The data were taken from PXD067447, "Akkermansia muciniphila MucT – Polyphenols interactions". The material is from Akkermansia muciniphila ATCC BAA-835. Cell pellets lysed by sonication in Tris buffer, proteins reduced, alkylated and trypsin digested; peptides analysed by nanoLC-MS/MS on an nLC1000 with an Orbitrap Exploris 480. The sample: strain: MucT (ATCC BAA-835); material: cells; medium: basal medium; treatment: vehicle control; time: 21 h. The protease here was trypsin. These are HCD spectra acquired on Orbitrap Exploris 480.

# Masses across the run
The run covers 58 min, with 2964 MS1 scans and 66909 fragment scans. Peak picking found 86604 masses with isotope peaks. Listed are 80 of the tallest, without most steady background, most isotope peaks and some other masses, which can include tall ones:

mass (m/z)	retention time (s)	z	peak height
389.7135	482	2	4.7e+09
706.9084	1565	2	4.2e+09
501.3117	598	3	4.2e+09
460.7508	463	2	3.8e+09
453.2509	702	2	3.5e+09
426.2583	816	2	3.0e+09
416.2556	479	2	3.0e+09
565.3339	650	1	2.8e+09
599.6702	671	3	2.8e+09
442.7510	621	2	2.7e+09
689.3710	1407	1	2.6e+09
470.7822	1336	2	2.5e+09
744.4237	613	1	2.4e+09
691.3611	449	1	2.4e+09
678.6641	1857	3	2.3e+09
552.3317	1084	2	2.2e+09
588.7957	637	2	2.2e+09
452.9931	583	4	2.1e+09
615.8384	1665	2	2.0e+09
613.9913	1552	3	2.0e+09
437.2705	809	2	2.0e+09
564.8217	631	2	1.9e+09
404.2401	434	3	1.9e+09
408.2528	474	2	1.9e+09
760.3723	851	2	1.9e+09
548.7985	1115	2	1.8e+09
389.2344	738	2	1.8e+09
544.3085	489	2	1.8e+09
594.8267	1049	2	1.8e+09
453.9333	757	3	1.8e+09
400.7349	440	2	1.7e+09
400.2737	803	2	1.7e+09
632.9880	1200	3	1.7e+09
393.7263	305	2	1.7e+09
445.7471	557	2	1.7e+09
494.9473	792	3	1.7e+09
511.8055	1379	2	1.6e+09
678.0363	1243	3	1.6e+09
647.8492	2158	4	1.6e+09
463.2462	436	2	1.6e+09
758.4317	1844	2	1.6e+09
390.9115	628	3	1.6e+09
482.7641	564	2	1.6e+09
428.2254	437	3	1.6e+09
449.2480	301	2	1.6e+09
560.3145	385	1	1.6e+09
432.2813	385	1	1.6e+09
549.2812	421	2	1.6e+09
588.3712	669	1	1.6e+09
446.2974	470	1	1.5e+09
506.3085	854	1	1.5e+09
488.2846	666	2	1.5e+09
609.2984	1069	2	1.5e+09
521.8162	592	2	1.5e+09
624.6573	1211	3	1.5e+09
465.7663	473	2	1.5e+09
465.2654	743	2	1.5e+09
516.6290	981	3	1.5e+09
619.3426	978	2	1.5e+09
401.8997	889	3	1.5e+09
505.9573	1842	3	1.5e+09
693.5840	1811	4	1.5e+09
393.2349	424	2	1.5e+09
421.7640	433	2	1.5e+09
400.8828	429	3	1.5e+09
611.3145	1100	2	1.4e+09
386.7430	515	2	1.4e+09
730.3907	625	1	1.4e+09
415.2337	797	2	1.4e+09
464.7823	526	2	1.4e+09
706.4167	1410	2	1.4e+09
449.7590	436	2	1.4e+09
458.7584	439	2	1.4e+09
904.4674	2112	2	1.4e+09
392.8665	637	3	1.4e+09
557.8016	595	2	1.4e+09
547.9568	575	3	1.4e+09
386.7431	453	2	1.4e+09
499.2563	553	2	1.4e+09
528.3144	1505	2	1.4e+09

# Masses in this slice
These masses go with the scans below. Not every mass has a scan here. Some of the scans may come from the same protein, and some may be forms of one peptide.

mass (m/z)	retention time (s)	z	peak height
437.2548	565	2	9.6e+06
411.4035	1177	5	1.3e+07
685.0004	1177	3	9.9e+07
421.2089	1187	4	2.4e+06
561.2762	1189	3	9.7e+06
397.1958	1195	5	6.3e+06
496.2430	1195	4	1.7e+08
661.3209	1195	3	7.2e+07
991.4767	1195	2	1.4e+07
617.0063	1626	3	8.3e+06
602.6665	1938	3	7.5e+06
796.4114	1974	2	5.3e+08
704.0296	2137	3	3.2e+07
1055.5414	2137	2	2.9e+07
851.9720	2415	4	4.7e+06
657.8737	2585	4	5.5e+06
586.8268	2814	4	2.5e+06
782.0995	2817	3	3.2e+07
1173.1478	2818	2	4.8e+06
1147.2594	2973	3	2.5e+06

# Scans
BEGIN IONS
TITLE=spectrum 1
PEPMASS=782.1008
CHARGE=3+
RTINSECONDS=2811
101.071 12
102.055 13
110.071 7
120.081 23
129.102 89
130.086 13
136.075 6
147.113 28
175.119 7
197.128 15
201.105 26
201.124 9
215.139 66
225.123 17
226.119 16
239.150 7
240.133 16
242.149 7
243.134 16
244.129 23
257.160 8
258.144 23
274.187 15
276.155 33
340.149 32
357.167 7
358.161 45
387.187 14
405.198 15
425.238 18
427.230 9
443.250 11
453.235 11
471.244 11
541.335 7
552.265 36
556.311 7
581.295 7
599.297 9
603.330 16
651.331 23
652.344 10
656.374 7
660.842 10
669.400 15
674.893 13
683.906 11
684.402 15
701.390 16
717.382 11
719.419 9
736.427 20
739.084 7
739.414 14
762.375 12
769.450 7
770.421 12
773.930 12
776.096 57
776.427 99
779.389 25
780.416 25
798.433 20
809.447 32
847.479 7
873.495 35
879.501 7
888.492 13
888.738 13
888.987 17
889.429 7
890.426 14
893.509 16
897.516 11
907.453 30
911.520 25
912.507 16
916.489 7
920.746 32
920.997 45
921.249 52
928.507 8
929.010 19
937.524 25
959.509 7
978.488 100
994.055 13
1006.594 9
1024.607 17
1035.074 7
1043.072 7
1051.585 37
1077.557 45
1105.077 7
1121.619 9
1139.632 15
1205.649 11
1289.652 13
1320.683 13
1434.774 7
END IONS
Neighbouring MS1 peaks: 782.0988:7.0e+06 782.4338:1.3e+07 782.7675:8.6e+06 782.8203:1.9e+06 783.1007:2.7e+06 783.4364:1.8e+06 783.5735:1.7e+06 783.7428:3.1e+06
Best hit: ELDIQKAIIDKVAQQVFEEK (0.99)
Assigned peaks: 101.07 -> imm Q, 102.06 -> a1, 120.08 -> imm F, 129.10 -> y1-H2O, 130.09 -> y1-NH3, 147.11 -> y1, 215.14 -> a2, 225.12 -> b2-H2O, 242.15 -> internal-IQ, 243.13 -> b2, 244.13 -> internal-DK, 257.16 -> internal-QK, 258.14 -> y2-H2O, 276.16 -> y2, 340.15 -> b3-H2O, 358.16 -> b3, 387.19 -> y3-H2O, 405.20 -> y3, 427.23 -> internal-VAQQ, 443.25 -> a4, 453.24 -> b4-H2O, 471.24 -> b4, 552.27 -> y4, 581.30 -> b5-H2O, 599.30 -> b5, 603.33 -> y10^2+, 651.33 -> y5, 660.84 -> y11^2+, 674.89 -> b12-H2O^2+, 683.91 -> b12^2+, 684.40 -> b12^2+ isotope, 701.39 -> y18^3+, 717.38 -> y12^2+, 719.42 -> b13^2+, 739.08 -> y19^3+, 739.41 -> y19^3+ isotope, 762.38 -> y6-NH3, 773.93 -> y13^2+, 776.10 -> p-H2O^3+, 776.43 -> p-NH3^3+, 779.39 -> y6, 780.42 -> b7-H2O, 798.43 -> b7, 809.45 -> y14^2+, 847.48 -> b15^2+, 873.50 -> y15^2+, 888.49 -> b16-NH3^2+, 888.99 -> b16-NH3^2+ isotope, 890.43 -> y7-NH3, 893.51 -> b8-H2O, 907.45 -> y7, 911.52 -> b8, 928.51 -> y16-H2O^2+, 929.01 -> y16-NH3^2+, 937.52 -> y16^2+, 978.49 -> y8, 994.06 -> y17^2+, 1006.59 -> b9-H2O, 1024.61 -> b9, 1035.07 -> b18^2+, 1043.07 -> y18-NH3^2+, 1051.59 -> y18^2+, 1077.56 -> y9, 1121.62 -> b10-H2O, 1139.63 -> b10, 1205.65 -> y10, 1320.68 -> y11

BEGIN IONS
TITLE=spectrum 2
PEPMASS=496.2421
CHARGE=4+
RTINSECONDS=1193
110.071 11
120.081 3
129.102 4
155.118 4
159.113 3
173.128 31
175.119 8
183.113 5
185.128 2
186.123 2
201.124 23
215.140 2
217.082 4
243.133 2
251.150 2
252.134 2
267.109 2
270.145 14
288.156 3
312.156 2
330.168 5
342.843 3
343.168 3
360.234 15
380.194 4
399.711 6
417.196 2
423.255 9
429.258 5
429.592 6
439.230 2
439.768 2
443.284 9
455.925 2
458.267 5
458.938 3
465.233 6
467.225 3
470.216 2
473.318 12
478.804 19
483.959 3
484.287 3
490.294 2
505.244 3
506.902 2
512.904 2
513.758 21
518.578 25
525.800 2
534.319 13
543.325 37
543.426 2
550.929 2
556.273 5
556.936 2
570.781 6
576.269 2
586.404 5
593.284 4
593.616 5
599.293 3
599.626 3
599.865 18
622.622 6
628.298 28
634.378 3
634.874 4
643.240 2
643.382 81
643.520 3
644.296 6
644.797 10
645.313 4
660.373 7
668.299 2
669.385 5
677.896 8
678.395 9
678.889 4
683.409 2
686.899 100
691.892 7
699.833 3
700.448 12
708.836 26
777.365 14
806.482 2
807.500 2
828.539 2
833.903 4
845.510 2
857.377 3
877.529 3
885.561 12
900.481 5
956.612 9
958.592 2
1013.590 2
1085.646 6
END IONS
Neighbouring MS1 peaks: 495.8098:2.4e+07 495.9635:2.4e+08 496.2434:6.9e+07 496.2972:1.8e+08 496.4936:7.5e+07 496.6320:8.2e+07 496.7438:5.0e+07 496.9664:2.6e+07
Best hit: VSELHEFNPMLGHRGCR (0.99)
Assigned peaks: 110.07 -> imm H, 120.08 -> imm F, 159.11 -> a2, 175.12 -> y1, 288.16 -> a3, 312.16 -> internal-SEL-H2O, 330.17 -> internal-SEL, 342.84 -> y9^3+, 343.17 -> y6^2+, 380.19 -> internal-ELH, 399.71 -> y7^2+, 465.23 -> y8^2+, 467.23 -> internal-SELH, 470.22 -> b8-NH3^2+, 505.24 -> y9-NH3^2+, 513.76 -> y9^2+, 518.58 -> y13^3+, 556.27 -> y14^3+, 570.78 -> y10^2+, 599.29 -> y15^3+, 599.63 -> y15^3+ isotope, 668.30 -> y6-NH3, 699.83 -> y12-H2O^2+, 708.84 -> y12^2+, 777.37 -> y13^2+, 833.90 -> y14^2+

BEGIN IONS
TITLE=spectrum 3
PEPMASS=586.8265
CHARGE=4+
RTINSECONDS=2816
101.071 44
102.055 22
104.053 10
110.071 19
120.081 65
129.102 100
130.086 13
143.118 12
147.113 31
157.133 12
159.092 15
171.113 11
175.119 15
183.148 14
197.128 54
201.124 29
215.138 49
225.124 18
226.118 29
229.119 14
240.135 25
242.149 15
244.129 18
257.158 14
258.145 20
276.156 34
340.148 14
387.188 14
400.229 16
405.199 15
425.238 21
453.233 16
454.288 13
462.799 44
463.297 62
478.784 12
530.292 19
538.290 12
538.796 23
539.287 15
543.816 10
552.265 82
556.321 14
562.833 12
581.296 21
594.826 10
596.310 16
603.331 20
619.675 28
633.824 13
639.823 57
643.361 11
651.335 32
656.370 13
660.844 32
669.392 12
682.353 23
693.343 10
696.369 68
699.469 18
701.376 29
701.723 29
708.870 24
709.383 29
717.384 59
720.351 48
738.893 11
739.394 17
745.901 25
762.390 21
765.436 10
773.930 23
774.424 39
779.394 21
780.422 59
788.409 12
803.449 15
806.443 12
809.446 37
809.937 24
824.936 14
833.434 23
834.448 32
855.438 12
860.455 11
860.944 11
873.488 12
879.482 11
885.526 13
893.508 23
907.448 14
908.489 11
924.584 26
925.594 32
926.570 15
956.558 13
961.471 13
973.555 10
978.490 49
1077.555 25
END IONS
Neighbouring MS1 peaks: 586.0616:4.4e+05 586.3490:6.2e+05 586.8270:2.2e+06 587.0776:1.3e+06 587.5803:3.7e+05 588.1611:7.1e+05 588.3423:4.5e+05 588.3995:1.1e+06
Same neutral mass as scan 1, at another charge and at about the same time. Recurring here: scan 1's y8, y9, y10^2+, y11^2+, y12^2+, y13^2+, y14^2+ and y15^2+.
Best hit: ELDIQKAIIDKVAQQVFEEK (0.99)
Assigned peaks: 101.07 -> imm Q, 102.06 -> a1, 120.08 -> imm F, 129.10 -> y1-H2O, 130.09 -> y1-NH3, 147.11 -> y1, 215.14 -> a2, 225.12 -> b2-H2O, 258.15 -> y2-H2O, 276.16 -> y2, 340.15 -> b3-H2O, 387.19 -> y3-H2O, 405.20 -> y3, 453.23 -> b4-H2O, 539.29 -> y9^2+, 552.27 -> y4, 581.30 -> b5-H2O, 594.83 -> y10-NH3^2+, 603.33 -> y10^2+, 651.34 -> y5, 660.84 -> y11^2+, 708.87 -> y12-NH3^2+, 709.38 -> b6-H2O, 717.38 -> y12^2+, 773.93 -> y13^2+, 779.39 -> y6, 780.42 -> b7-H2O, 809.45 -> y14^2+, 873.49 -> y15^2+, 893.51 -> b8-H2O, 907.45 -> y7, 961.47 -> y8-NH3, 978.49 -> y8, 1077.56 -> y9

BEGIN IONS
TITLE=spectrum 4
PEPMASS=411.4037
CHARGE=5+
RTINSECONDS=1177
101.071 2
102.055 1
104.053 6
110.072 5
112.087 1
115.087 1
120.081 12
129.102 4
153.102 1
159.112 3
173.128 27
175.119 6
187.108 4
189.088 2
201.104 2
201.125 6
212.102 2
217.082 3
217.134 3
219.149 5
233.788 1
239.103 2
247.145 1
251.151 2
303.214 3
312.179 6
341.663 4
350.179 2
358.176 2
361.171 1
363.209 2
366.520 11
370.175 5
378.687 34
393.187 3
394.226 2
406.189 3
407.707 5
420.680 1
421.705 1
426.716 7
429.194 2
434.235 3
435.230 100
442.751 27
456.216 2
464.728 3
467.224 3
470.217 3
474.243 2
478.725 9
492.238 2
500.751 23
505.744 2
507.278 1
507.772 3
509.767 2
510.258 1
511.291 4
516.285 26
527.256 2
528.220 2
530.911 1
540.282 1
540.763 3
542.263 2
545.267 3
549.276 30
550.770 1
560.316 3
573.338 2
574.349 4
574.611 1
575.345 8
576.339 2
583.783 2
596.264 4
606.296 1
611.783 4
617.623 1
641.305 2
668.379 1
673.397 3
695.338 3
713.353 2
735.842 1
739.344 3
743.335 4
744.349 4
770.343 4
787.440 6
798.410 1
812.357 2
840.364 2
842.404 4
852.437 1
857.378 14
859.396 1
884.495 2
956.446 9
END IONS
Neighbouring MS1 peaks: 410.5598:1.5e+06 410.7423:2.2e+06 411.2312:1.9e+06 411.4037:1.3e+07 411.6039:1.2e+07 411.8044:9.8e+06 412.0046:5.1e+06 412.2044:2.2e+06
Against scan 2, the neutral mass is about 71.04 Da heavier. Recurring here: scan 2's y1. Moved by the same mass, divided by the ion's charge: that scan's y6^2+ to 378.69, y7^2+ to 435.23, y8^2+ to 500.75, y9^2+ to 549.28, y9^3+ to 366.52.
Best hit: VSELHEFNPMLGHRGC[+71.0371]R (0.70)
Assigned peaks: 102.06 -> imm E, 104.05 -> imm M, 110.07 -> imm H, 112.09 -> imm R-NH3, 120.08 -> imm F, 159.11 -> a2, 175.12 -> y1, 187.11 -> b2, 189.09 -> internal-SE-CO, 212.10 -> internal-NP, 217.08 -> internal-SE, 233.79 -> y5^3+, 251.15 -> internal-LH, 341.66 -> y5-NH3^2+, 350.18 -> y5^2+, 366.52 -> y9^3+, 370.18 -> y6-NH3^2+, 378.69 -> y6^2+, 406.19 -> y3, 421.71 -> b7^2+, 426.72 -> y7-NH3^2+, 435.23 -> y7^2+, 467.22 -> internal-SELH, 470.22 -> b8-NH3^2+, 478.73 -> b8^2+, 492.24 -> y8-NH3^2+, 500.75 -> y8^2+, 527.26 -> b9^2+, 528.22 -> internal-HEFN, 540.76 -> y9-NH3^2+, 542.26 -> y13^3+, 545.27 -> y4-NH3, 549.28 -> y9^2+, 606.30 -> y10^2+, 695.34 -> b6, 735.84 -> y12-NH3^2+, 739.34 -> y6-NH3, 744.35 -> y12^2+, 842.40 -> b7, 852.44 -> y7-NH3, 956.45 -> b8

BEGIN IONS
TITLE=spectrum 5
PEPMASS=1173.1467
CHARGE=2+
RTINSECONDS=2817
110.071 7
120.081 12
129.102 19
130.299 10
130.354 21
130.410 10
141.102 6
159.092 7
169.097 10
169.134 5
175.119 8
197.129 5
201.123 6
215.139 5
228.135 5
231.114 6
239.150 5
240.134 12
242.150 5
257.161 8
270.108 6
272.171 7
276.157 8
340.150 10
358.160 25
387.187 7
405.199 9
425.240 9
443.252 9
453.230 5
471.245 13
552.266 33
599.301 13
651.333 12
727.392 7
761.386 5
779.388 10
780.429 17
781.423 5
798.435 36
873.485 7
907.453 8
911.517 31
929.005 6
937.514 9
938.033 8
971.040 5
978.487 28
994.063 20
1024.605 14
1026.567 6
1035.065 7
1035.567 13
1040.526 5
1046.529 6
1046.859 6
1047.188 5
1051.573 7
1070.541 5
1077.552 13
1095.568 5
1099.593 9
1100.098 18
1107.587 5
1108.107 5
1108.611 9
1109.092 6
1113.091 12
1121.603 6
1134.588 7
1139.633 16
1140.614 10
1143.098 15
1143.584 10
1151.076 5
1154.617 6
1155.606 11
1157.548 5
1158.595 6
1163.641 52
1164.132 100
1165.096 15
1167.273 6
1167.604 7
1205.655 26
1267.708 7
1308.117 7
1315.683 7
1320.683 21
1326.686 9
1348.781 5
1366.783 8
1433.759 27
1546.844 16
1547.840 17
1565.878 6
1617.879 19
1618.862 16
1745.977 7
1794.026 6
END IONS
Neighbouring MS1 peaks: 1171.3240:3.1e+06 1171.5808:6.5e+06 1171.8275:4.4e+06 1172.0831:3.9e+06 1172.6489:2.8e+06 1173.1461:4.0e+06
Best hit: ELDIQKAIIDKVAQQVFEEK at M+1 (0.99)
Assigned peaks: 120.08 -> imm F, 129.10 -> y1-H2O, 215.14 -> a2, 228.14 -> internal-QV, 242.15 -> internal-IQ, 257.16 -> internal-QK, 276.16 -> y2, 340.15 -> b3-H2O, 358.16 -> b3, 387.19 -> y3-H2O, 405.20 -> y3, 443.25 -> a4, 453.23 -> b4-H2O, 471.25 -> b4, 552.27 -> y4, 599.30 -> b5, 651.33 -> y5, 727.39 -> b6, 761.39 -> y6-H2O, 779.39 -> y6, 780.43 -> b7-H2O, 781.42 -> b7-NH3, 798.44 -> b7, 873.49 -> y15^2+, 907.45 -> y7, 911.52 -> b8, 929.01 -> y16-NH3^2+, 937.51 -> y16^2+, 978.49 -> y8, 994.06 -> y17^2+, 1024.61 -> b9, 1026.57 -> b18-NH3^2+, 1035.07 -> b18^2+, 1035.57 -> b18^2+ isotope, 1051.57 -> y18^2+, 1077.55 -> y9, 1099.59 -> b19^2+, 1100.10 -> b19^2+ isotope, 1108.11 -> y19^2+, 1108.61 -> y19^2+ isotope, 1121.60 -> b10-H2O, 1139.63 -> b10, 1163.64 -> p-H2O^2+, 1164.13 -> p-NH3^2+, 1205.66 -> y10, 1267.71 -> b11, 1320.68 -> y11, 1348.78 -> b12-H2O, 1366.78 -> b12, 1433.76 -> y12, 1546.84 -> y13, 1547.84 -> y13 isotope, 1565.88 -> b14, 1617.88 -> y14, 1745.98 -> y15

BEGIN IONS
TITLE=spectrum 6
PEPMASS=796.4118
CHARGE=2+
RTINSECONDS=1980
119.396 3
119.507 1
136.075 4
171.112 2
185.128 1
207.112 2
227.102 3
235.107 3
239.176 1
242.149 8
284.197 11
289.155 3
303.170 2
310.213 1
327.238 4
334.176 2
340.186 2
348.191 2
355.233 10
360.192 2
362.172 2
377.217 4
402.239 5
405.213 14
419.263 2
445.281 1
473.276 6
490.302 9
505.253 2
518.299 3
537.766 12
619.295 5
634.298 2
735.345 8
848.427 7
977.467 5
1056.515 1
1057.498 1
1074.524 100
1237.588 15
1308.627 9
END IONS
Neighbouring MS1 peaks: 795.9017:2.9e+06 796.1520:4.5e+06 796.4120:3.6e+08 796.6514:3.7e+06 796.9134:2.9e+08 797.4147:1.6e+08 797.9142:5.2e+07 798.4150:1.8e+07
Best hit: LGIAYPEITEMQAR (0.99)
Assigned peaks: 136.08 -> imm Y, 171.11 -> b2, 185.13 -> internal-IA, 207.11 -> internal-AY-CO, 227.10 -> internal-PE, 235.11 -> internal-AY, 242.15 -> internal-GIA, 284.20 -> b3, 327.24 -> a4, 340.19 -> internal-PEI, 348.19 -> internal-IAY, 355.23 -> b4, 405.21 -> internal-GIAY, 490.30 -> a5, 505.25 -> y4, 518.30 -> b5, 537.77 -> y9^2+, 619.30 -> y10^2+, 634.30 -> y5, 735.35 -> y6, 848.43 -> y7, 977.47 -> y8, 1056.52 -> y9-H2O, 1057.50 -> y9-NH3, 1074.52 -> y9, 1237.59 -> y10, 1308.63 -> y11

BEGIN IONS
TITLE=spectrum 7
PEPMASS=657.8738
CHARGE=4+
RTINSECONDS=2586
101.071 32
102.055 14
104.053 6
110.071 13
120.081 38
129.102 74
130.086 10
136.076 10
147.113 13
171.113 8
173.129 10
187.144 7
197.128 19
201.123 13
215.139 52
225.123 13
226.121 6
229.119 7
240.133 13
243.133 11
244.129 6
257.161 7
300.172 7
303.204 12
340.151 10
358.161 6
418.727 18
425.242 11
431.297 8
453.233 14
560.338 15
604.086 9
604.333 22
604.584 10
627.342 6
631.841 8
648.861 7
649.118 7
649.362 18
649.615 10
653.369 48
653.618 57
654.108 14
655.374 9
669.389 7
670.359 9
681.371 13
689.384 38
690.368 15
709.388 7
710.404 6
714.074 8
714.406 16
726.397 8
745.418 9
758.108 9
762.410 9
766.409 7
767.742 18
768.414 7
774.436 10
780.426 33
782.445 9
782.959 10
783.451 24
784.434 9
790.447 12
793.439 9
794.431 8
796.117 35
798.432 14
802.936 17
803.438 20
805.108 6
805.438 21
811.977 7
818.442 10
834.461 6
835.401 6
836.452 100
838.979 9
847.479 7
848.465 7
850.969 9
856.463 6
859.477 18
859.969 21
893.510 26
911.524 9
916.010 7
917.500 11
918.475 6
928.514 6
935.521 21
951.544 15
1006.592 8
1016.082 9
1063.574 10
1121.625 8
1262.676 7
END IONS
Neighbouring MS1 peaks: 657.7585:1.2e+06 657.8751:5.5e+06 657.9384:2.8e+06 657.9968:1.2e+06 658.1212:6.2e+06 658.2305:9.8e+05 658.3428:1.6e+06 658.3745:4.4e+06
Relative to scan 1, the neutral mass is about 284.19 Da heavier. Shared peaks include scan 1's b2, b3, b7, b8, b15^2+ and y1. Moved by the same mass: scan 1's y2 to 560.34 (y5 here), y3 to 689.38 (y6 here), y4 to 836.45 (y7 here), y5 to 935.52 (y8 here), y6 to 1063.57 (y9 here).
Best hit: ELDIQKAIIDKVAQQVFEEKGVK (0.99)
Assigned peaks: 101.07 -> imm Q, 102.06 -> a1, 120.08 -> imm F, 129.10 -> y1-H2O, 130.09 -> y1-NH3, 147.11 -> y1, 171.11 -> internal-VA, 201.12 -> internal-LD-CO, 215.14 -> a2, 225.12 -> b2-H2O, 229.12 -> internal-LD, 243.13 -> b2, 244.13 -> internal-DK, 257.16 -> internal-QK, 303.20 -> y3, 340.15 -> b3-H2O, 358.16 -> b3, 418.73 -> y7^2+, 431.30 -> y4, 453.23 -> b4-H2O, 560.34 -> y5, 631.84 -> y11^2+, 653.37 -> p-H2O^4+, 653.62 -> p-NH3^4+, 681.37 -> y12^2+, 689.38 -> y6, 690.37 -> b18^3+, 709.39 -> b6-H2O, 710.40 -> b13-H2O^2+, 745.42 -> y13^2+, 774.44 -> b14-H2O^2+, 780.43 -> b7-H2O, 783.45 -> b14^2+, 794.43 -> y14-NH3^2+, 796.12 -> y21^3+, 798.43 -> b7, 802.94 -> y14^2+, 803.44 -> y14^2+ isotope, 818.44 -> y7-H2O, 836.45 -> y7, 838.98 -> b15-NH3^2+, 847.48 -> b15^2+, 850.97 -> y15-NH3^2+, 859.48 -> y15^2+, 893.51 -> b8-H2O, 911.52 -> b8, 916.01 -> y16^2+, 917.50 -> y8-H2O, 918.48 -> y8-NH3, 935.52 -> y8, 951.54 -> y17^2+, 1006.59 -> b9-H2O, 1063.57 -> y9, 1121.63 -> b10-H2O, 1262.68 -> y11

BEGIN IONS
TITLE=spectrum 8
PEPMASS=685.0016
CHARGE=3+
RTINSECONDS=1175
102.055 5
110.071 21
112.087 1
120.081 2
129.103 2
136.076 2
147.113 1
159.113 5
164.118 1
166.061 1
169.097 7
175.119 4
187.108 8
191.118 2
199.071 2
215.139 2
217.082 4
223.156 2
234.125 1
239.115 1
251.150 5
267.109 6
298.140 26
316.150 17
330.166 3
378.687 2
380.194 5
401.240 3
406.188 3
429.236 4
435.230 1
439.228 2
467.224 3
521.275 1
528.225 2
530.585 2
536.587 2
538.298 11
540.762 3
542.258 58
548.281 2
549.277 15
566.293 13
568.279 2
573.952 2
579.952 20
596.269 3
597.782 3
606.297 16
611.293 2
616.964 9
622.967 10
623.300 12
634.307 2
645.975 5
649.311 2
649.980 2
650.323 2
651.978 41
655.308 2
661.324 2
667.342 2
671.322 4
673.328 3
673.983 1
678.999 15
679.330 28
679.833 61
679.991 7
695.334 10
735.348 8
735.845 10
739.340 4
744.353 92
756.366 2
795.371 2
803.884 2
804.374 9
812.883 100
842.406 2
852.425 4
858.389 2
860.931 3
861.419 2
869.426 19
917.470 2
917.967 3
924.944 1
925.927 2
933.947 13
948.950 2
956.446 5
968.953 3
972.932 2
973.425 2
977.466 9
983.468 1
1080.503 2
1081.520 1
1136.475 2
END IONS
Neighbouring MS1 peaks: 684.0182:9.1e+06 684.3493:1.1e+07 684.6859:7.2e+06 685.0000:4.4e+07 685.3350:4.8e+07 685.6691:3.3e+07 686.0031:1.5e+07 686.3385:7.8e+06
Relative to scan 2, this peptide measures about 71.04 Da heavier. The peaks in common include that scan's y1. Shifted by that mass, divided by the ion's charge: scan 2's y6^2+ to 378.69, y7^2+ to 435.23, y9^2+ to 549.28, y10^2+ to 606.30, y12^2+ to 744.35.
Best hit: VSELHEFNPMLGHRGC[+71.0371]R (0.70)
Assigned peaks: 102.06 -> imm E, 110.07 -> imm H, 112.09 -> imm R-NH3, 120.08 -> imm F, 159.11 -> a2, 169.10 -> b2-H2O, 175.12 -> y1, 187.11 -> b2, 199.07 -> internal-SE-H2O, 217.08 -> internal-SE, 223.16 -> internal-LH-CO, 239.12 -> internal-HE-CO, 251.15 -> internal-LH, 267.11 -> internal-HE, 298.14 -> b3-H2O, 316.15 -> b3, 330.17 -> internal-SEL, 378.69 -> y6^2+, 380.19 -> internal-ELH, 401.24 -> a4, 406.19 -> y3, 429.24 -> b4, 435.23 -> y7^2+, 467.22 -> internal-SELH, 538.30 -> a5, 540.76 -> y9-NH3^2+, 548.28 -> b5-H2O, 549.28 -> y9^2+, 566.29 -> b5, 579.95 -> y14^3+, 597.78 -> y10-NH3^2+, 606.30 -> y10^2+, 622.97 -> y15^3+, 623.30 -> y15^3+ isotope, 649.31 -> b11^2+, 651.98 -> y16^3+, 667.34 -> a6, 671.32 -> y11-NH3^2+, 679.00 -> p-H2O^3+, 679.33 -> p-NH3^3+, 679.83 -> y11^2+, 695.33 -> b6, 735.35 -> y12-H2O^2+, 735.85 -> y12-NH3^2+, 739.34 -> y6-NH3, 744.35 -> y12^2+, 756.37 -> y6, 803.88 -> y13-H2O^2+, 804.37 -> y13-NH3^2+, 812.88 -> y13^2+, 842.41 -> b7, 852.43 -> y7-NH3, 869.43 -> y14^2+, 924.94 -> y15-H2O^2+, 933.95 -> y15^2+, 956.45 -> b8, 968.95 -> y16-NH3^2+, 977.47 -> y16^2+, 983.47 -> y8-NH3

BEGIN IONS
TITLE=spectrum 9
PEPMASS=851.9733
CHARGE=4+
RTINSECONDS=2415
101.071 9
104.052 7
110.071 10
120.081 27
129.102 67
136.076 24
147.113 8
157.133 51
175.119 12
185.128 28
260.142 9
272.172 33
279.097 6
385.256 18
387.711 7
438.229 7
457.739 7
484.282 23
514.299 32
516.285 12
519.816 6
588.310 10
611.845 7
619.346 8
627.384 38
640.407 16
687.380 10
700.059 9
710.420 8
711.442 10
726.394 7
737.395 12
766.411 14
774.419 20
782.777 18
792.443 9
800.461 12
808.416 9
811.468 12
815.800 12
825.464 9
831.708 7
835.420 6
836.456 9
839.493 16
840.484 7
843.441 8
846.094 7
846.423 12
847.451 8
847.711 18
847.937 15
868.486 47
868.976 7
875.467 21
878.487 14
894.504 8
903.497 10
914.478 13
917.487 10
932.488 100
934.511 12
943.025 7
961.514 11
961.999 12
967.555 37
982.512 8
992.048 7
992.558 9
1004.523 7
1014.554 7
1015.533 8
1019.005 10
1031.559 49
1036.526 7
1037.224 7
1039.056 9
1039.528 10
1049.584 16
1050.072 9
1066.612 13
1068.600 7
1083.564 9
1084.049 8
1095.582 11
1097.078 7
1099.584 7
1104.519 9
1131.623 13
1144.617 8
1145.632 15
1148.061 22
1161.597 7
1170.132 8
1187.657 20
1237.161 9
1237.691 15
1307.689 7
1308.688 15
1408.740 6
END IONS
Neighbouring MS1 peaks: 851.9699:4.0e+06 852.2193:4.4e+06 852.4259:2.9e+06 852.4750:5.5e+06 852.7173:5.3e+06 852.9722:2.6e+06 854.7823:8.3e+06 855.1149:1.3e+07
Best hit: AIIDKVAQQVFEEKGVKVDYLVGTM[+15.9949]IEIPR (0.99)
Assigned peaks: 101.07 -> imm Q, 104.05 -> imm M, 120.08 -> imm F, 136.08 -> imm Y, 157.13 -> a2, 175.12 -> y1, 185.13 -> b2, 272.17 -> y2, 279.10 -> internal-DY, 385.26 -> y3, 387.71 -> y6^2+, 457.74 -> y8-H2O^2+, 484.28 -> b9^2+, 514.30 -> y4, 516.29 -> y9^2+, 627.38 -> y5, 640.41 -> b6, 700.06 -> b19^3+, 710.42 -> y6-CH4SO, 711.44 -> b7, 774.42 -> y6, 811.47 -> y7-CH4SO, 839.49 -> b8, 847.71 -> p-NH3^4+, 868.49 -> y8-CH4SO, 875.47 -> y7, 878.49 -> b16^2+, 903.50 -> y16^2+, 914.48 -> y8-H2O, 932.49 -> y8, 967.56 -> b9, 1031.56 -> y9, 1049.58 -> b19^2+, 1161.60 -> y20-NH3^2+, 1170.13 -> y20^2+, 1187.66 -> b21^2+, 1307.69 -> y11

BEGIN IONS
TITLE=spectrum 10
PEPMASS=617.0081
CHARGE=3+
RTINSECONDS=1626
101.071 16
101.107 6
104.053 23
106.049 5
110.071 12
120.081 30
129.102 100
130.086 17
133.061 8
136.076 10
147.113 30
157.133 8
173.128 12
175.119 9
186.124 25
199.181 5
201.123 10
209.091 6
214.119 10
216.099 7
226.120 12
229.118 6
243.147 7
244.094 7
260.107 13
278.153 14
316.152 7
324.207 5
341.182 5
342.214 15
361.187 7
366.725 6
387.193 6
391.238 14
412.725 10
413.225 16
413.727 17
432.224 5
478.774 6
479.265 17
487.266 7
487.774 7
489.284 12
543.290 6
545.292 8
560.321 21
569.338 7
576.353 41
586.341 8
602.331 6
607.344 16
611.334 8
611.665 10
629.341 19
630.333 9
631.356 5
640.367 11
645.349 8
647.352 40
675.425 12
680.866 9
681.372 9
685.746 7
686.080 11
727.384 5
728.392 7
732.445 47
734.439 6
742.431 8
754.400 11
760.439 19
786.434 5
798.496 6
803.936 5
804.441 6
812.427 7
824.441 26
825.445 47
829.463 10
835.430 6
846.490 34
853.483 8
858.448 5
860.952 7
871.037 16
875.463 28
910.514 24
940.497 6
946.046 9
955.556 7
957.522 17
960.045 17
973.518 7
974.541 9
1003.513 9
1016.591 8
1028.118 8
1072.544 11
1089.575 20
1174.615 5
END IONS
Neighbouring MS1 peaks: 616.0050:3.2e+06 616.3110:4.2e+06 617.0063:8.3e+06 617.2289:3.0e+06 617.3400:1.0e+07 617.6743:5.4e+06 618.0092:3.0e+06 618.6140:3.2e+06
Best hit: KNVFASIDQNGVGKLMK (0.99)
Assigned peaks: 101.07 -> imm Q, 101.11 -> a1, 104.05 -> imm M, 120.08 -> imm F, 129.10 -> y1-H2O, 130.09 -> y1-NH3, 147.11 -> y1, 173.13 -> internal-SI-CO, 186.12 -> internal-GK, 201.12 -> internal-SI, 214.12 -> internal-NV, 216.10 -> internal-DQ-CO, 226.12 -> b2-NH3, 229.12 -> internal-ID, 243.15 -> b2, 244.09 -> internal-DQ, 278.15 -> y2, 316.15 -> internal-SID, 324.21 -> b3-H2O, 342.21 -> b3, 361.19 -> internal-NVF, 366.73 -> y7^2+, 391.24 -> y3, 432.22 -> internal-NVFA, 479.27 -> y9-NH3^2+, 487.77 -> y9^2+, 489.28 -> b4, 543.29 -> b5-NH3, 545.29 -> y10^2+, 560.32 -> b5, 576.35 -> y5, 611.33 -> p-NH3^3+, 611.67 -> p-NH3^3+ isotope, 629.34 -> b6-H2O, 630.33 -> b6-NH3, 645.35 -> y12^2+, 647.35 -> b6, 675.43 -> y6, 680.87 -> y13^2+, 681.37 -> y13^2+ isotope, 732.45 -> y7, 742.43 -> b7-H2O, 754.40 -> y14^2+, 760.44 -> b7, 786.43 -> b15^2+, 803.94 -> y15^2+, 804.44 -> y15^2+ isotope, 829.46 -> y8-NH3, 846.49 -> y8, 860.95 -> y16^2+, 875.46 -> b8, 957.52 -> y9-NH3, 974.54 -> y9, 1003.51 -> b9, 1072.54 -> y10-NH3, 1089.58 -> y10

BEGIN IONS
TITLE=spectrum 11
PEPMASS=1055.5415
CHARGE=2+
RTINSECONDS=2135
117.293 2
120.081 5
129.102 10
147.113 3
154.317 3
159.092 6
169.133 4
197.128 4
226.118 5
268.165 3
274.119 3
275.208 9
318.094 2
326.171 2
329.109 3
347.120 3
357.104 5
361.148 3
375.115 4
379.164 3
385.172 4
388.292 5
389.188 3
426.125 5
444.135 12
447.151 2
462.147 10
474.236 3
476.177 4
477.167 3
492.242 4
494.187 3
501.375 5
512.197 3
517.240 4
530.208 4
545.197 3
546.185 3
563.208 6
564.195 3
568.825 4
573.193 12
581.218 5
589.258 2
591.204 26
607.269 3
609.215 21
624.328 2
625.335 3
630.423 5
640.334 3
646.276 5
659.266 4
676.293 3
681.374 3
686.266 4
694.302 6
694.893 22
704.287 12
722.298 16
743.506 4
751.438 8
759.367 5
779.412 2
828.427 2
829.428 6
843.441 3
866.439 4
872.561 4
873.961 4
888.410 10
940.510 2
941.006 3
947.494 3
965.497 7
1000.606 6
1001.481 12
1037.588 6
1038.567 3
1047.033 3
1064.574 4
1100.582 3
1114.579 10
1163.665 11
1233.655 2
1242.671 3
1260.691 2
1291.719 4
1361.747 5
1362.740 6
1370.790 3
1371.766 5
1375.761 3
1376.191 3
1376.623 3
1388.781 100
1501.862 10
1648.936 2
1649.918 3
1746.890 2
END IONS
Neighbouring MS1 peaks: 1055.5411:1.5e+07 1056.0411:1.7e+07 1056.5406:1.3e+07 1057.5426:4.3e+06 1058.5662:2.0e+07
Best hit: DDSGSFLPQYQELEIIKK (0.99)
Assigned peaks: 120.08 -> imm F, 129.10 -> y1-H2O, 147.11 -> y1, 226.12 -> internal-PQ, 275.21 -> y2, 318.09 -> b3, 347.12 -> a4, 357.10 -> b4-H2O, 375.12 -> b4, 379.16 -> internal-SGSF, 388.29 -> y3, 444.14 -> b5-H2O, 462.15 -> b5, 501.38 -> y4, 517.24 -> internal-PQYQ, 581.22 -> a6, 591.20 -> b6-H2O, 609.22 -> b6, 630.42 -> y5, 694.30 -> a7, 694.89 -> y11^2+, 704.29 -> b7-H2O, 722.30 -> b7, 743.51 -> y6, 751.44 -> y12^2+, 759.37 -> internal-PQYQEL, 940.51 -> y16^2+, 941.01 -> y16^2+ isotope, 1000.61 -> y8, 1047.03 -> p-NH3^2+, 1163.67 -> y9, 1291.72 -> y10, 1388.78 -> y11, 1501.86 -> y12, 1648.94 -> y13

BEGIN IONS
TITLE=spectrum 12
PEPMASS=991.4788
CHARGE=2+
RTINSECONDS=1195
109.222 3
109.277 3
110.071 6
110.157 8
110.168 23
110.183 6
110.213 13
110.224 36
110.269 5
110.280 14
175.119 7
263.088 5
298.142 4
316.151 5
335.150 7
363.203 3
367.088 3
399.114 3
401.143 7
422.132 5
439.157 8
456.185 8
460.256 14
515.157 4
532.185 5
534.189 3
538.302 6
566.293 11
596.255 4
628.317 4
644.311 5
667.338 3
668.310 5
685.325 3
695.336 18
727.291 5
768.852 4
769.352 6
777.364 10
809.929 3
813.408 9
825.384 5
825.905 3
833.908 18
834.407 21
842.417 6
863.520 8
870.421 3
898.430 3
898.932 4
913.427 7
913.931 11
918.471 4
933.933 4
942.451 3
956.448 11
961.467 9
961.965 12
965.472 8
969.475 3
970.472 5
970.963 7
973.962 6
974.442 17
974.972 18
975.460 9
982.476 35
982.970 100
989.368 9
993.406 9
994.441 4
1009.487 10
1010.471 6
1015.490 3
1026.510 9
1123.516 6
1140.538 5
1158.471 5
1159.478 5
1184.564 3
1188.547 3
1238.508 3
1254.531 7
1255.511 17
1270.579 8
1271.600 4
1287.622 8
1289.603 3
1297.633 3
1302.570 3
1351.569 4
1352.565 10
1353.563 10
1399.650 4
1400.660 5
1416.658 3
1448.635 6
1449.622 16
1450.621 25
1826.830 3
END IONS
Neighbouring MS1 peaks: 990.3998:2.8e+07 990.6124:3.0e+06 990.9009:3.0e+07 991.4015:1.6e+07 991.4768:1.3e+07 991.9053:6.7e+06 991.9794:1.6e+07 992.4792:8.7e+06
The same neutral mass as scan 2, in a different charge state and at about the same time. The peaks in common include that scan's y1, y13^2+ and y14^2+.
Best hit: VSELHEFNPMLGHRGCR (0.99)
Assigned peaks: 110.07 -> imm H, 175.12 -> y1, 298.14 -> b3-H2O, 316.15 -> b3, 335.15 -> y3, 538.30 -> a5, 566.29 -> b5, 628.32 -> y5, 644.31 -> y11^2+, 667.34 -> a6, 668.31 -> y6-NH3, 685.33 -> y6, 695.34 -> b6, 768.85 -> y13-NH3^2+, 769.35 -> y13-NH3^2+ isotope, 777.36 -> y13^2+, 833.91 -> y14^2+, 834.41 -> y14^2+ isotope, 898.43 -> y15^2+, 898.93 -> y15^2+ isotope, 956.45 -> b8, 982.48 -> p-H2O^2+, 982.97 -> p-NH3^2+, 1009.49 -> y9-NH3, 1026.51 -> y9, 1123.52 -> y10-NH3, 1287.62 -> y11, 1297.63 -> b11, 1399.65 -> y12-NH3, 1400.66 -> y12-NH3 isotope, 1416.66 -> y12
Probable second peptide in the scan: GNNDMPPPPAPAQEEGDDE, 2+, precursor 990.40. Ions: 263.09 -> y2, 401.14 -> b4, 532.19 -> b5, 989.37 -> y9, 1351.57 -> y13

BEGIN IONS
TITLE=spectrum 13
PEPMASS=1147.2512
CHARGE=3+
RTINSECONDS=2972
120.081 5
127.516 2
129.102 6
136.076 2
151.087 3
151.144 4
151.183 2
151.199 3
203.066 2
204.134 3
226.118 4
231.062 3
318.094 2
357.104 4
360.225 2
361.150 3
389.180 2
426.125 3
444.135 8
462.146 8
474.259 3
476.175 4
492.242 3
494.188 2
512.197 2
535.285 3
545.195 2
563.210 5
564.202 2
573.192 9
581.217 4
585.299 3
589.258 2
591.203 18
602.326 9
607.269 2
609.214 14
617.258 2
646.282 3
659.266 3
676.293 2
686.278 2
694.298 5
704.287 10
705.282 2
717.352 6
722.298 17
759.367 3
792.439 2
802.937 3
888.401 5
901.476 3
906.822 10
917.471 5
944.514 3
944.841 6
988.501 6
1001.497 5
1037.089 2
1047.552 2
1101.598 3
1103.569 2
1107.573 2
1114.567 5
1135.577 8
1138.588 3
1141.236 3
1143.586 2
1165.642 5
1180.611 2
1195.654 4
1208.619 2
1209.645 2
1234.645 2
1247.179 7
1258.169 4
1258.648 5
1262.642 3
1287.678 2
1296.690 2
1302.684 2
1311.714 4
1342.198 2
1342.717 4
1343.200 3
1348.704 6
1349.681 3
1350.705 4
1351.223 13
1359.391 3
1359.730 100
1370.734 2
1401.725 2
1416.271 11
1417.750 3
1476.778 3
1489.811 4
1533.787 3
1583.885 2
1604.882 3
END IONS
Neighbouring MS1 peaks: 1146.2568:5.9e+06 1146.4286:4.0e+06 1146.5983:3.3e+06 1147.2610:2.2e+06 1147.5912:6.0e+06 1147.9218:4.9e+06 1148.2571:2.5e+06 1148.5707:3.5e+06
Against scan 11, this peptide measures about 1329.66 Da heavier. Shared peaks include scan 11's b3, b5, b6 and b7. Shifted by that mass, divided by the ion's charge: that scan's y1 to 1476.78 (y14 here), y2 to 1604.88 (y15 here), y11^2+ to 1359.73 (y24^2+ here), y12^2+ to 1416.27 (y25^2+ here).
Best hit: DDSGSFLPQYQELEIIKKNVFASIDQNGVGK (0.99)
Assigned peaks: 120.08 -> imm F, 129.10 -> y1-H2O, 136.08 -> imm Y, 203.07 -> a2, 204.13 -> y2, 226.12 -> internal-PQ, 231.06 -> b2, 318.09 -> b3, 357.10 -> b4-H2O, 360.23 -> y4, 389.18 -> internal-PQY, 444.14 -> b5-H2O, 462.15 -> b5, 474.26 -> y5, 581.22 -> a6, 585.30 -> y6-NH3, 591.20 -> b6-H2O, 602.33 -> y6, 609.21 -> b6, 646.28 -> internal-PQYQE, 704.29 -> b7-H2O, 717.35 -> y7, 722.30 -> b7, 759.37 -> internal-PQYQEL, 802.94 -> y15^2+, 917.47 -> y9, 988.50 -> y10, 1037.09 -> y19^2+, 1101.60 -> y20^2+, 1103.57 -> b19^2+, 1135.58 -> y11, 1141.24 -> p-H2O^3+, 1165.64 -> y21^2+, 1234.65 -> y12, 1247.18 -> y22^2+, 1302.68 -> y23-NH3^2+, 1348.70 -> y13, 1350.71 -> y24-H2O^2+, 1351.22 -> y24-NH3^2+, 1359.73 -> y24^2+, 1416.27 -> y25^2+, 1476.78 -> y14, 1489.81 -> y26^2+, 1604.88 -> y15

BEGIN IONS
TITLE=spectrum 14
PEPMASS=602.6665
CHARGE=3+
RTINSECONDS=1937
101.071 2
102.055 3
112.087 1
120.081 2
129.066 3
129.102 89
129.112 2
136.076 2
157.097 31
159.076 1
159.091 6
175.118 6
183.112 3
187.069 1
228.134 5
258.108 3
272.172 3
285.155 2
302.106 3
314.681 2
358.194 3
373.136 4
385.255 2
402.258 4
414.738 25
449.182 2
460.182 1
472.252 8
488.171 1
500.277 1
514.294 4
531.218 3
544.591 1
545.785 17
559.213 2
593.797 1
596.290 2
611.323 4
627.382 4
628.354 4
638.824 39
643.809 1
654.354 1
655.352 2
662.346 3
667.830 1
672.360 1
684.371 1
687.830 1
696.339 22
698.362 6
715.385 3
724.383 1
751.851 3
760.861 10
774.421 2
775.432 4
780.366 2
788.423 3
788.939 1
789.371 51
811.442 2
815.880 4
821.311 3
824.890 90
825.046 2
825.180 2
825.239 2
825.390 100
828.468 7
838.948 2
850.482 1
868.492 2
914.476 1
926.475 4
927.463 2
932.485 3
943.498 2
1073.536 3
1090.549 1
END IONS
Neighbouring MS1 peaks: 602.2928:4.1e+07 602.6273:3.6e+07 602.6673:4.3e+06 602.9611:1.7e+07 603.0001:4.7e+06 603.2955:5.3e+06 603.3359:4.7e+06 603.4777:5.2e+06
Against scan 9, this peptide measures about 1598.89 Da lighter. The peaks in common include that scan's y1, y2, y3, y4, y5, y6 and y8.
Best hit: GVKVDYLVGTM[+15.9949]IEIPR (0.99)
Assigned peaks: 102.06 -> imm E, 112.09 -> imm R-NH3, 129.10 -> a2, 129.11 -> imm R, 136.08 -> imm Y, 157.10 -> b2, 175.12 -> y1, 272.17 -> y2, 385.26 -> y3, 514.29 -> y4, 627.38 -> y5, 654.35 -> y11^2+, 662.35 -> b6, 774.42 -> y6, 775.43 -> b7, 868.49 -> y8-CH4SO, 914.48 -> y8-H2O, 932.49 -> y8
Probable second peptide in the scan: GVAGEDWFDISPEARR, 3+, precursor 602.29. Ions: 228.13 -> b3, 285.16 -> b4, 402.26 -> y3, 628.35 -> y5, 715.39 -> y6, 828.47 -> y7, 943.50 -> y8

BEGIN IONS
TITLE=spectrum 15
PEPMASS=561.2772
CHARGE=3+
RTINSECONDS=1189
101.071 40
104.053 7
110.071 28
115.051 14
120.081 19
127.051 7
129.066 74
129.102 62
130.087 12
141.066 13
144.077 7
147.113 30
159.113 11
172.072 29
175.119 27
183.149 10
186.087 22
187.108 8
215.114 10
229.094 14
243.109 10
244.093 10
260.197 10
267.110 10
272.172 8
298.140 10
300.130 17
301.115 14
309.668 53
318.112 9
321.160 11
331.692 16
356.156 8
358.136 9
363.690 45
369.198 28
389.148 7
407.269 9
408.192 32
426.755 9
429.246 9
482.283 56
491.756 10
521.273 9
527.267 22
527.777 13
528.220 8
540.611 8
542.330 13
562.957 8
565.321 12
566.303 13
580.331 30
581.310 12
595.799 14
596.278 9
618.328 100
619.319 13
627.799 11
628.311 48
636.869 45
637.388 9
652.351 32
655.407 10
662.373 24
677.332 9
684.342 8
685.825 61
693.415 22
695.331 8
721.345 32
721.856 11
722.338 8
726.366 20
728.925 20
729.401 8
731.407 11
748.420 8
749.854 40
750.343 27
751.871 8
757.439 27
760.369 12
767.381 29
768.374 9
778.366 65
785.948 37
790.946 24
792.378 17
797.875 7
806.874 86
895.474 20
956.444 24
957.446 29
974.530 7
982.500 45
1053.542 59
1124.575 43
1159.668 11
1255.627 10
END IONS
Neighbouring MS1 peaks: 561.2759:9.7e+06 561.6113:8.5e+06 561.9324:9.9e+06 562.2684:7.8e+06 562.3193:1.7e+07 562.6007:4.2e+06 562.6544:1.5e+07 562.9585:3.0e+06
Relative to scan 12, the neutral mass is about 300.13 Da lighter. The peaks in common include scan 12's b6, b8 and y1. Moved by the same mass: scan 12's y9 to 726.37 (y6 here).
Best hit: VSELHEFNPM[+15.9949]LGHR (0.99)
Assigned peaks: 104.05 -> imm M, 110.07 -> imm H, 120.08 -> imm F, 159.11 -> a2, 175.12 -> y1, 187.11 -> b2, 298.14 -> b3-H2O, 331.69 -> y6-CH4SO^2+, 363.69 -> y6^2+, 369.20 -> y3, 482.28 -> y4, 565.32 -> y5-CH4SO, 662.37 -> y6-CH4SO, 677.33 -> b6-H2O, 685.83 -> b12^2+, 695.33 -> b6, 726.37 -> y6, 956.44 -> b8, 957.45 -> b8 isotope

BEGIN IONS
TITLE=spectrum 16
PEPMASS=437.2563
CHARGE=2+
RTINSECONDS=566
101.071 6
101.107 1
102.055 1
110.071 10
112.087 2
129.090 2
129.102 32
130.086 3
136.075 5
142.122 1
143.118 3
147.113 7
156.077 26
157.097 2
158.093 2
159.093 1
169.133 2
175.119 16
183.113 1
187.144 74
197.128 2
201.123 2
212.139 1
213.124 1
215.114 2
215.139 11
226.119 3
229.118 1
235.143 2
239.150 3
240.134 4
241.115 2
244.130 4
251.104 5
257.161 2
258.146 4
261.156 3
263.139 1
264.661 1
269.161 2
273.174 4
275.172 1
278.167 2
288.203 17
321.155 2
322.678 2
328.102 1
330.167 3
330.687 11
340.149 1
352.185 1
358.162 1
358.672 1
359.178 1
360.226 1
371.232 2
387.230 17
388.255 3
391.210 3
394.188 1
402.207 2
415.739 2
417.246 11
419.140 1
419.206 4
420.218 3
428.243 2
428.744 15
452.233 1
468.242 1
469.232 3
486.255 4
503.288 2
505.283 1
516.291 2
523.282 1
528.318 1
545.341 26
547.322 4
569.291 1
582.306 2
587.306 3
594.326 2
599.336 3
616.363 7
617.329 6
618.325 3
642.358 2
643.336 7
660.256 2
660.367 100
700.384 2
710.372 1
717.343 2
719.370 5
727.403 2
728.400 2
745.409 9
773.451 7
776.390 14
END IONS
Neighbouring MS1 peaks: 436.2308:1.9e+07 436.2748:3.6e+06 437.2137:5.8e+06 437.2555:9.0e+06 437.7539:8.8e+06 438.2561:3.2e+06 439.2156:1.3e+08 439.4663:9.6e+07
Best hit: KELDIQK (0.90)
Assigned peaks: 101.07 -> imm Q, 101.11 -> a1, 102.06 -> imm E, 129.10 -> y1-H2O, 130.09 -> y1-NH3, 147.11 -> y1, 240.13 -> b2-H2O, 241.12 -> b2-NH3, 257.16 -> y2-H2O, 258.15 -> b2, 275.17 -> y2, 371.23 -> b3, 388.26 -> y3, 428.24 -> p-H2O^2+, 428.74 -> p-NH3^2+, 468.24 -> b4-H2O, 469.23 -> b4-NH3, 486.26 -> b4, 503.29 -> y4, 582.31 -> b5-NH3, 599.34 -> b5, 616.36 -> y5, 710.37 -> b6-NH3, 727.40 -> b6, 745.41 -> y6

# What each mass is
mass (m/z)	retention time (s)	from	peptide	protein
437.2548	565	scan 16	KELDIQK	Pyruvate, phosphate dikinase (B2UNS1)
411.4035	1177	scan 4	VSELHEFNPMLGHRGC[+71.0371]R (uncertain)	Pyruvate, phosphate dikinase (B2UNS1), if the peptide is right
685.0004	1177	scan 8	VSELHEFNPMLGHRGC[+71.0371]R (uncertain)	Pyruvate, phosphate dikinase (B2UNS1), if the peptide is right
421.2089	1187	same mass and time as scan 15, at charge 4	VSELHEFNPM[+15.9949]LGHR	Pyruvate, phosphate dikinase (B2UNS1)
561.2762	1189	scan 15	VSELHEFNPM[+15.9949]LGHR	Pyruvate, phosphate dikinase (B2UNS1)
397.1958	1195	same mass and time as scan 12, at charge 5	VSELHEFNPMLGHRGCR	Pyruvate, phosphate dikinase (B2UNS1)
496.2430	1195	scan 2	VSELHEFNPMLGHRGCR	Pyruvate, phosphate dikinase (B2UNS1)
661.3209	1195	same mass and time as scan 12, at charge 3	VSELHEFNPMLGHRGCR	Pyruvate, phosphate dikinase (B2UNS1)
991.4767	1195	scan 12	VSELHEFNPMLGHRGCR	Pyruvate, phosphate dikinase (B2UNS1)
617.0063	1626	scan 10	KNVFASIDQNGVGKLMK	Pyruvate, phosphate dikinase (B2UNS1)
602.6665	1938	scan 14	GVKVDYLVGTM[+15.9949]IEIPR	Pyruvate, phosphate dikinase (B2UNS1)
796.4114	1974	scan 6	LGIAYPEITEMQAR	Pyruvate, phosphate dikinase (B2UNS1)
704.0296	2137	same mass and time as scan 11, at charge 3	DDSGSFLPQYQELEIIKK	Pyruvate, phosphate dikinase (B2UNS1)
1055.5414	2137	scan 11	DDSGSFLPQYQELEIIKK	Pyruvate, phosphate dikinase (B2UNS1)
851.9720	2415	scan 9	AIIDKVAQQVFEEKGVKVDYLVGTM[+15.9949]IEIPR	Pyruvate, phosphate dikinase (B2UNS1)
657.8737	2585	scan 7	ELDIQKAIIDKVAQQVFEEKGVK	Pyruvate, phosphate dikinase (B2UNS1)
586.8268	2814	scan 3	ELDIQKAIIDKVAQQVFEEK	Pyruvate, phosphate dikinase (B2UNS1)
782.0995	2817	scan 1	ELDIQKAIIDKVAQQVFEEK	Pyruvate, phosphate dikinase (B2UNS1)
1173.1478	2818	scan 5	ELDIQKAIIDKVAQQVFEEK at M+1	Pyruvate, phosphate dikinase (B2UNS1)
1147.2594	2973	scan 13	DDSGSFLPQYQELEIIKKNVFASIDQNGVGK	Pyruvate, phosphate dikinase (B2UNS1)

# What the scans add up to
- Scans 1, 2, 3, 5, 6, 7, 9, 10, 11, 12, 13, 14, 15 and 16: 11 peptides of Pyruvate, phosphate dikinase (Amuc_1974, B2UNS1). These scans cover residues 692-722, 752-788 and 820-853 of its 914 residues. Scans 4 and 8 may belong here too.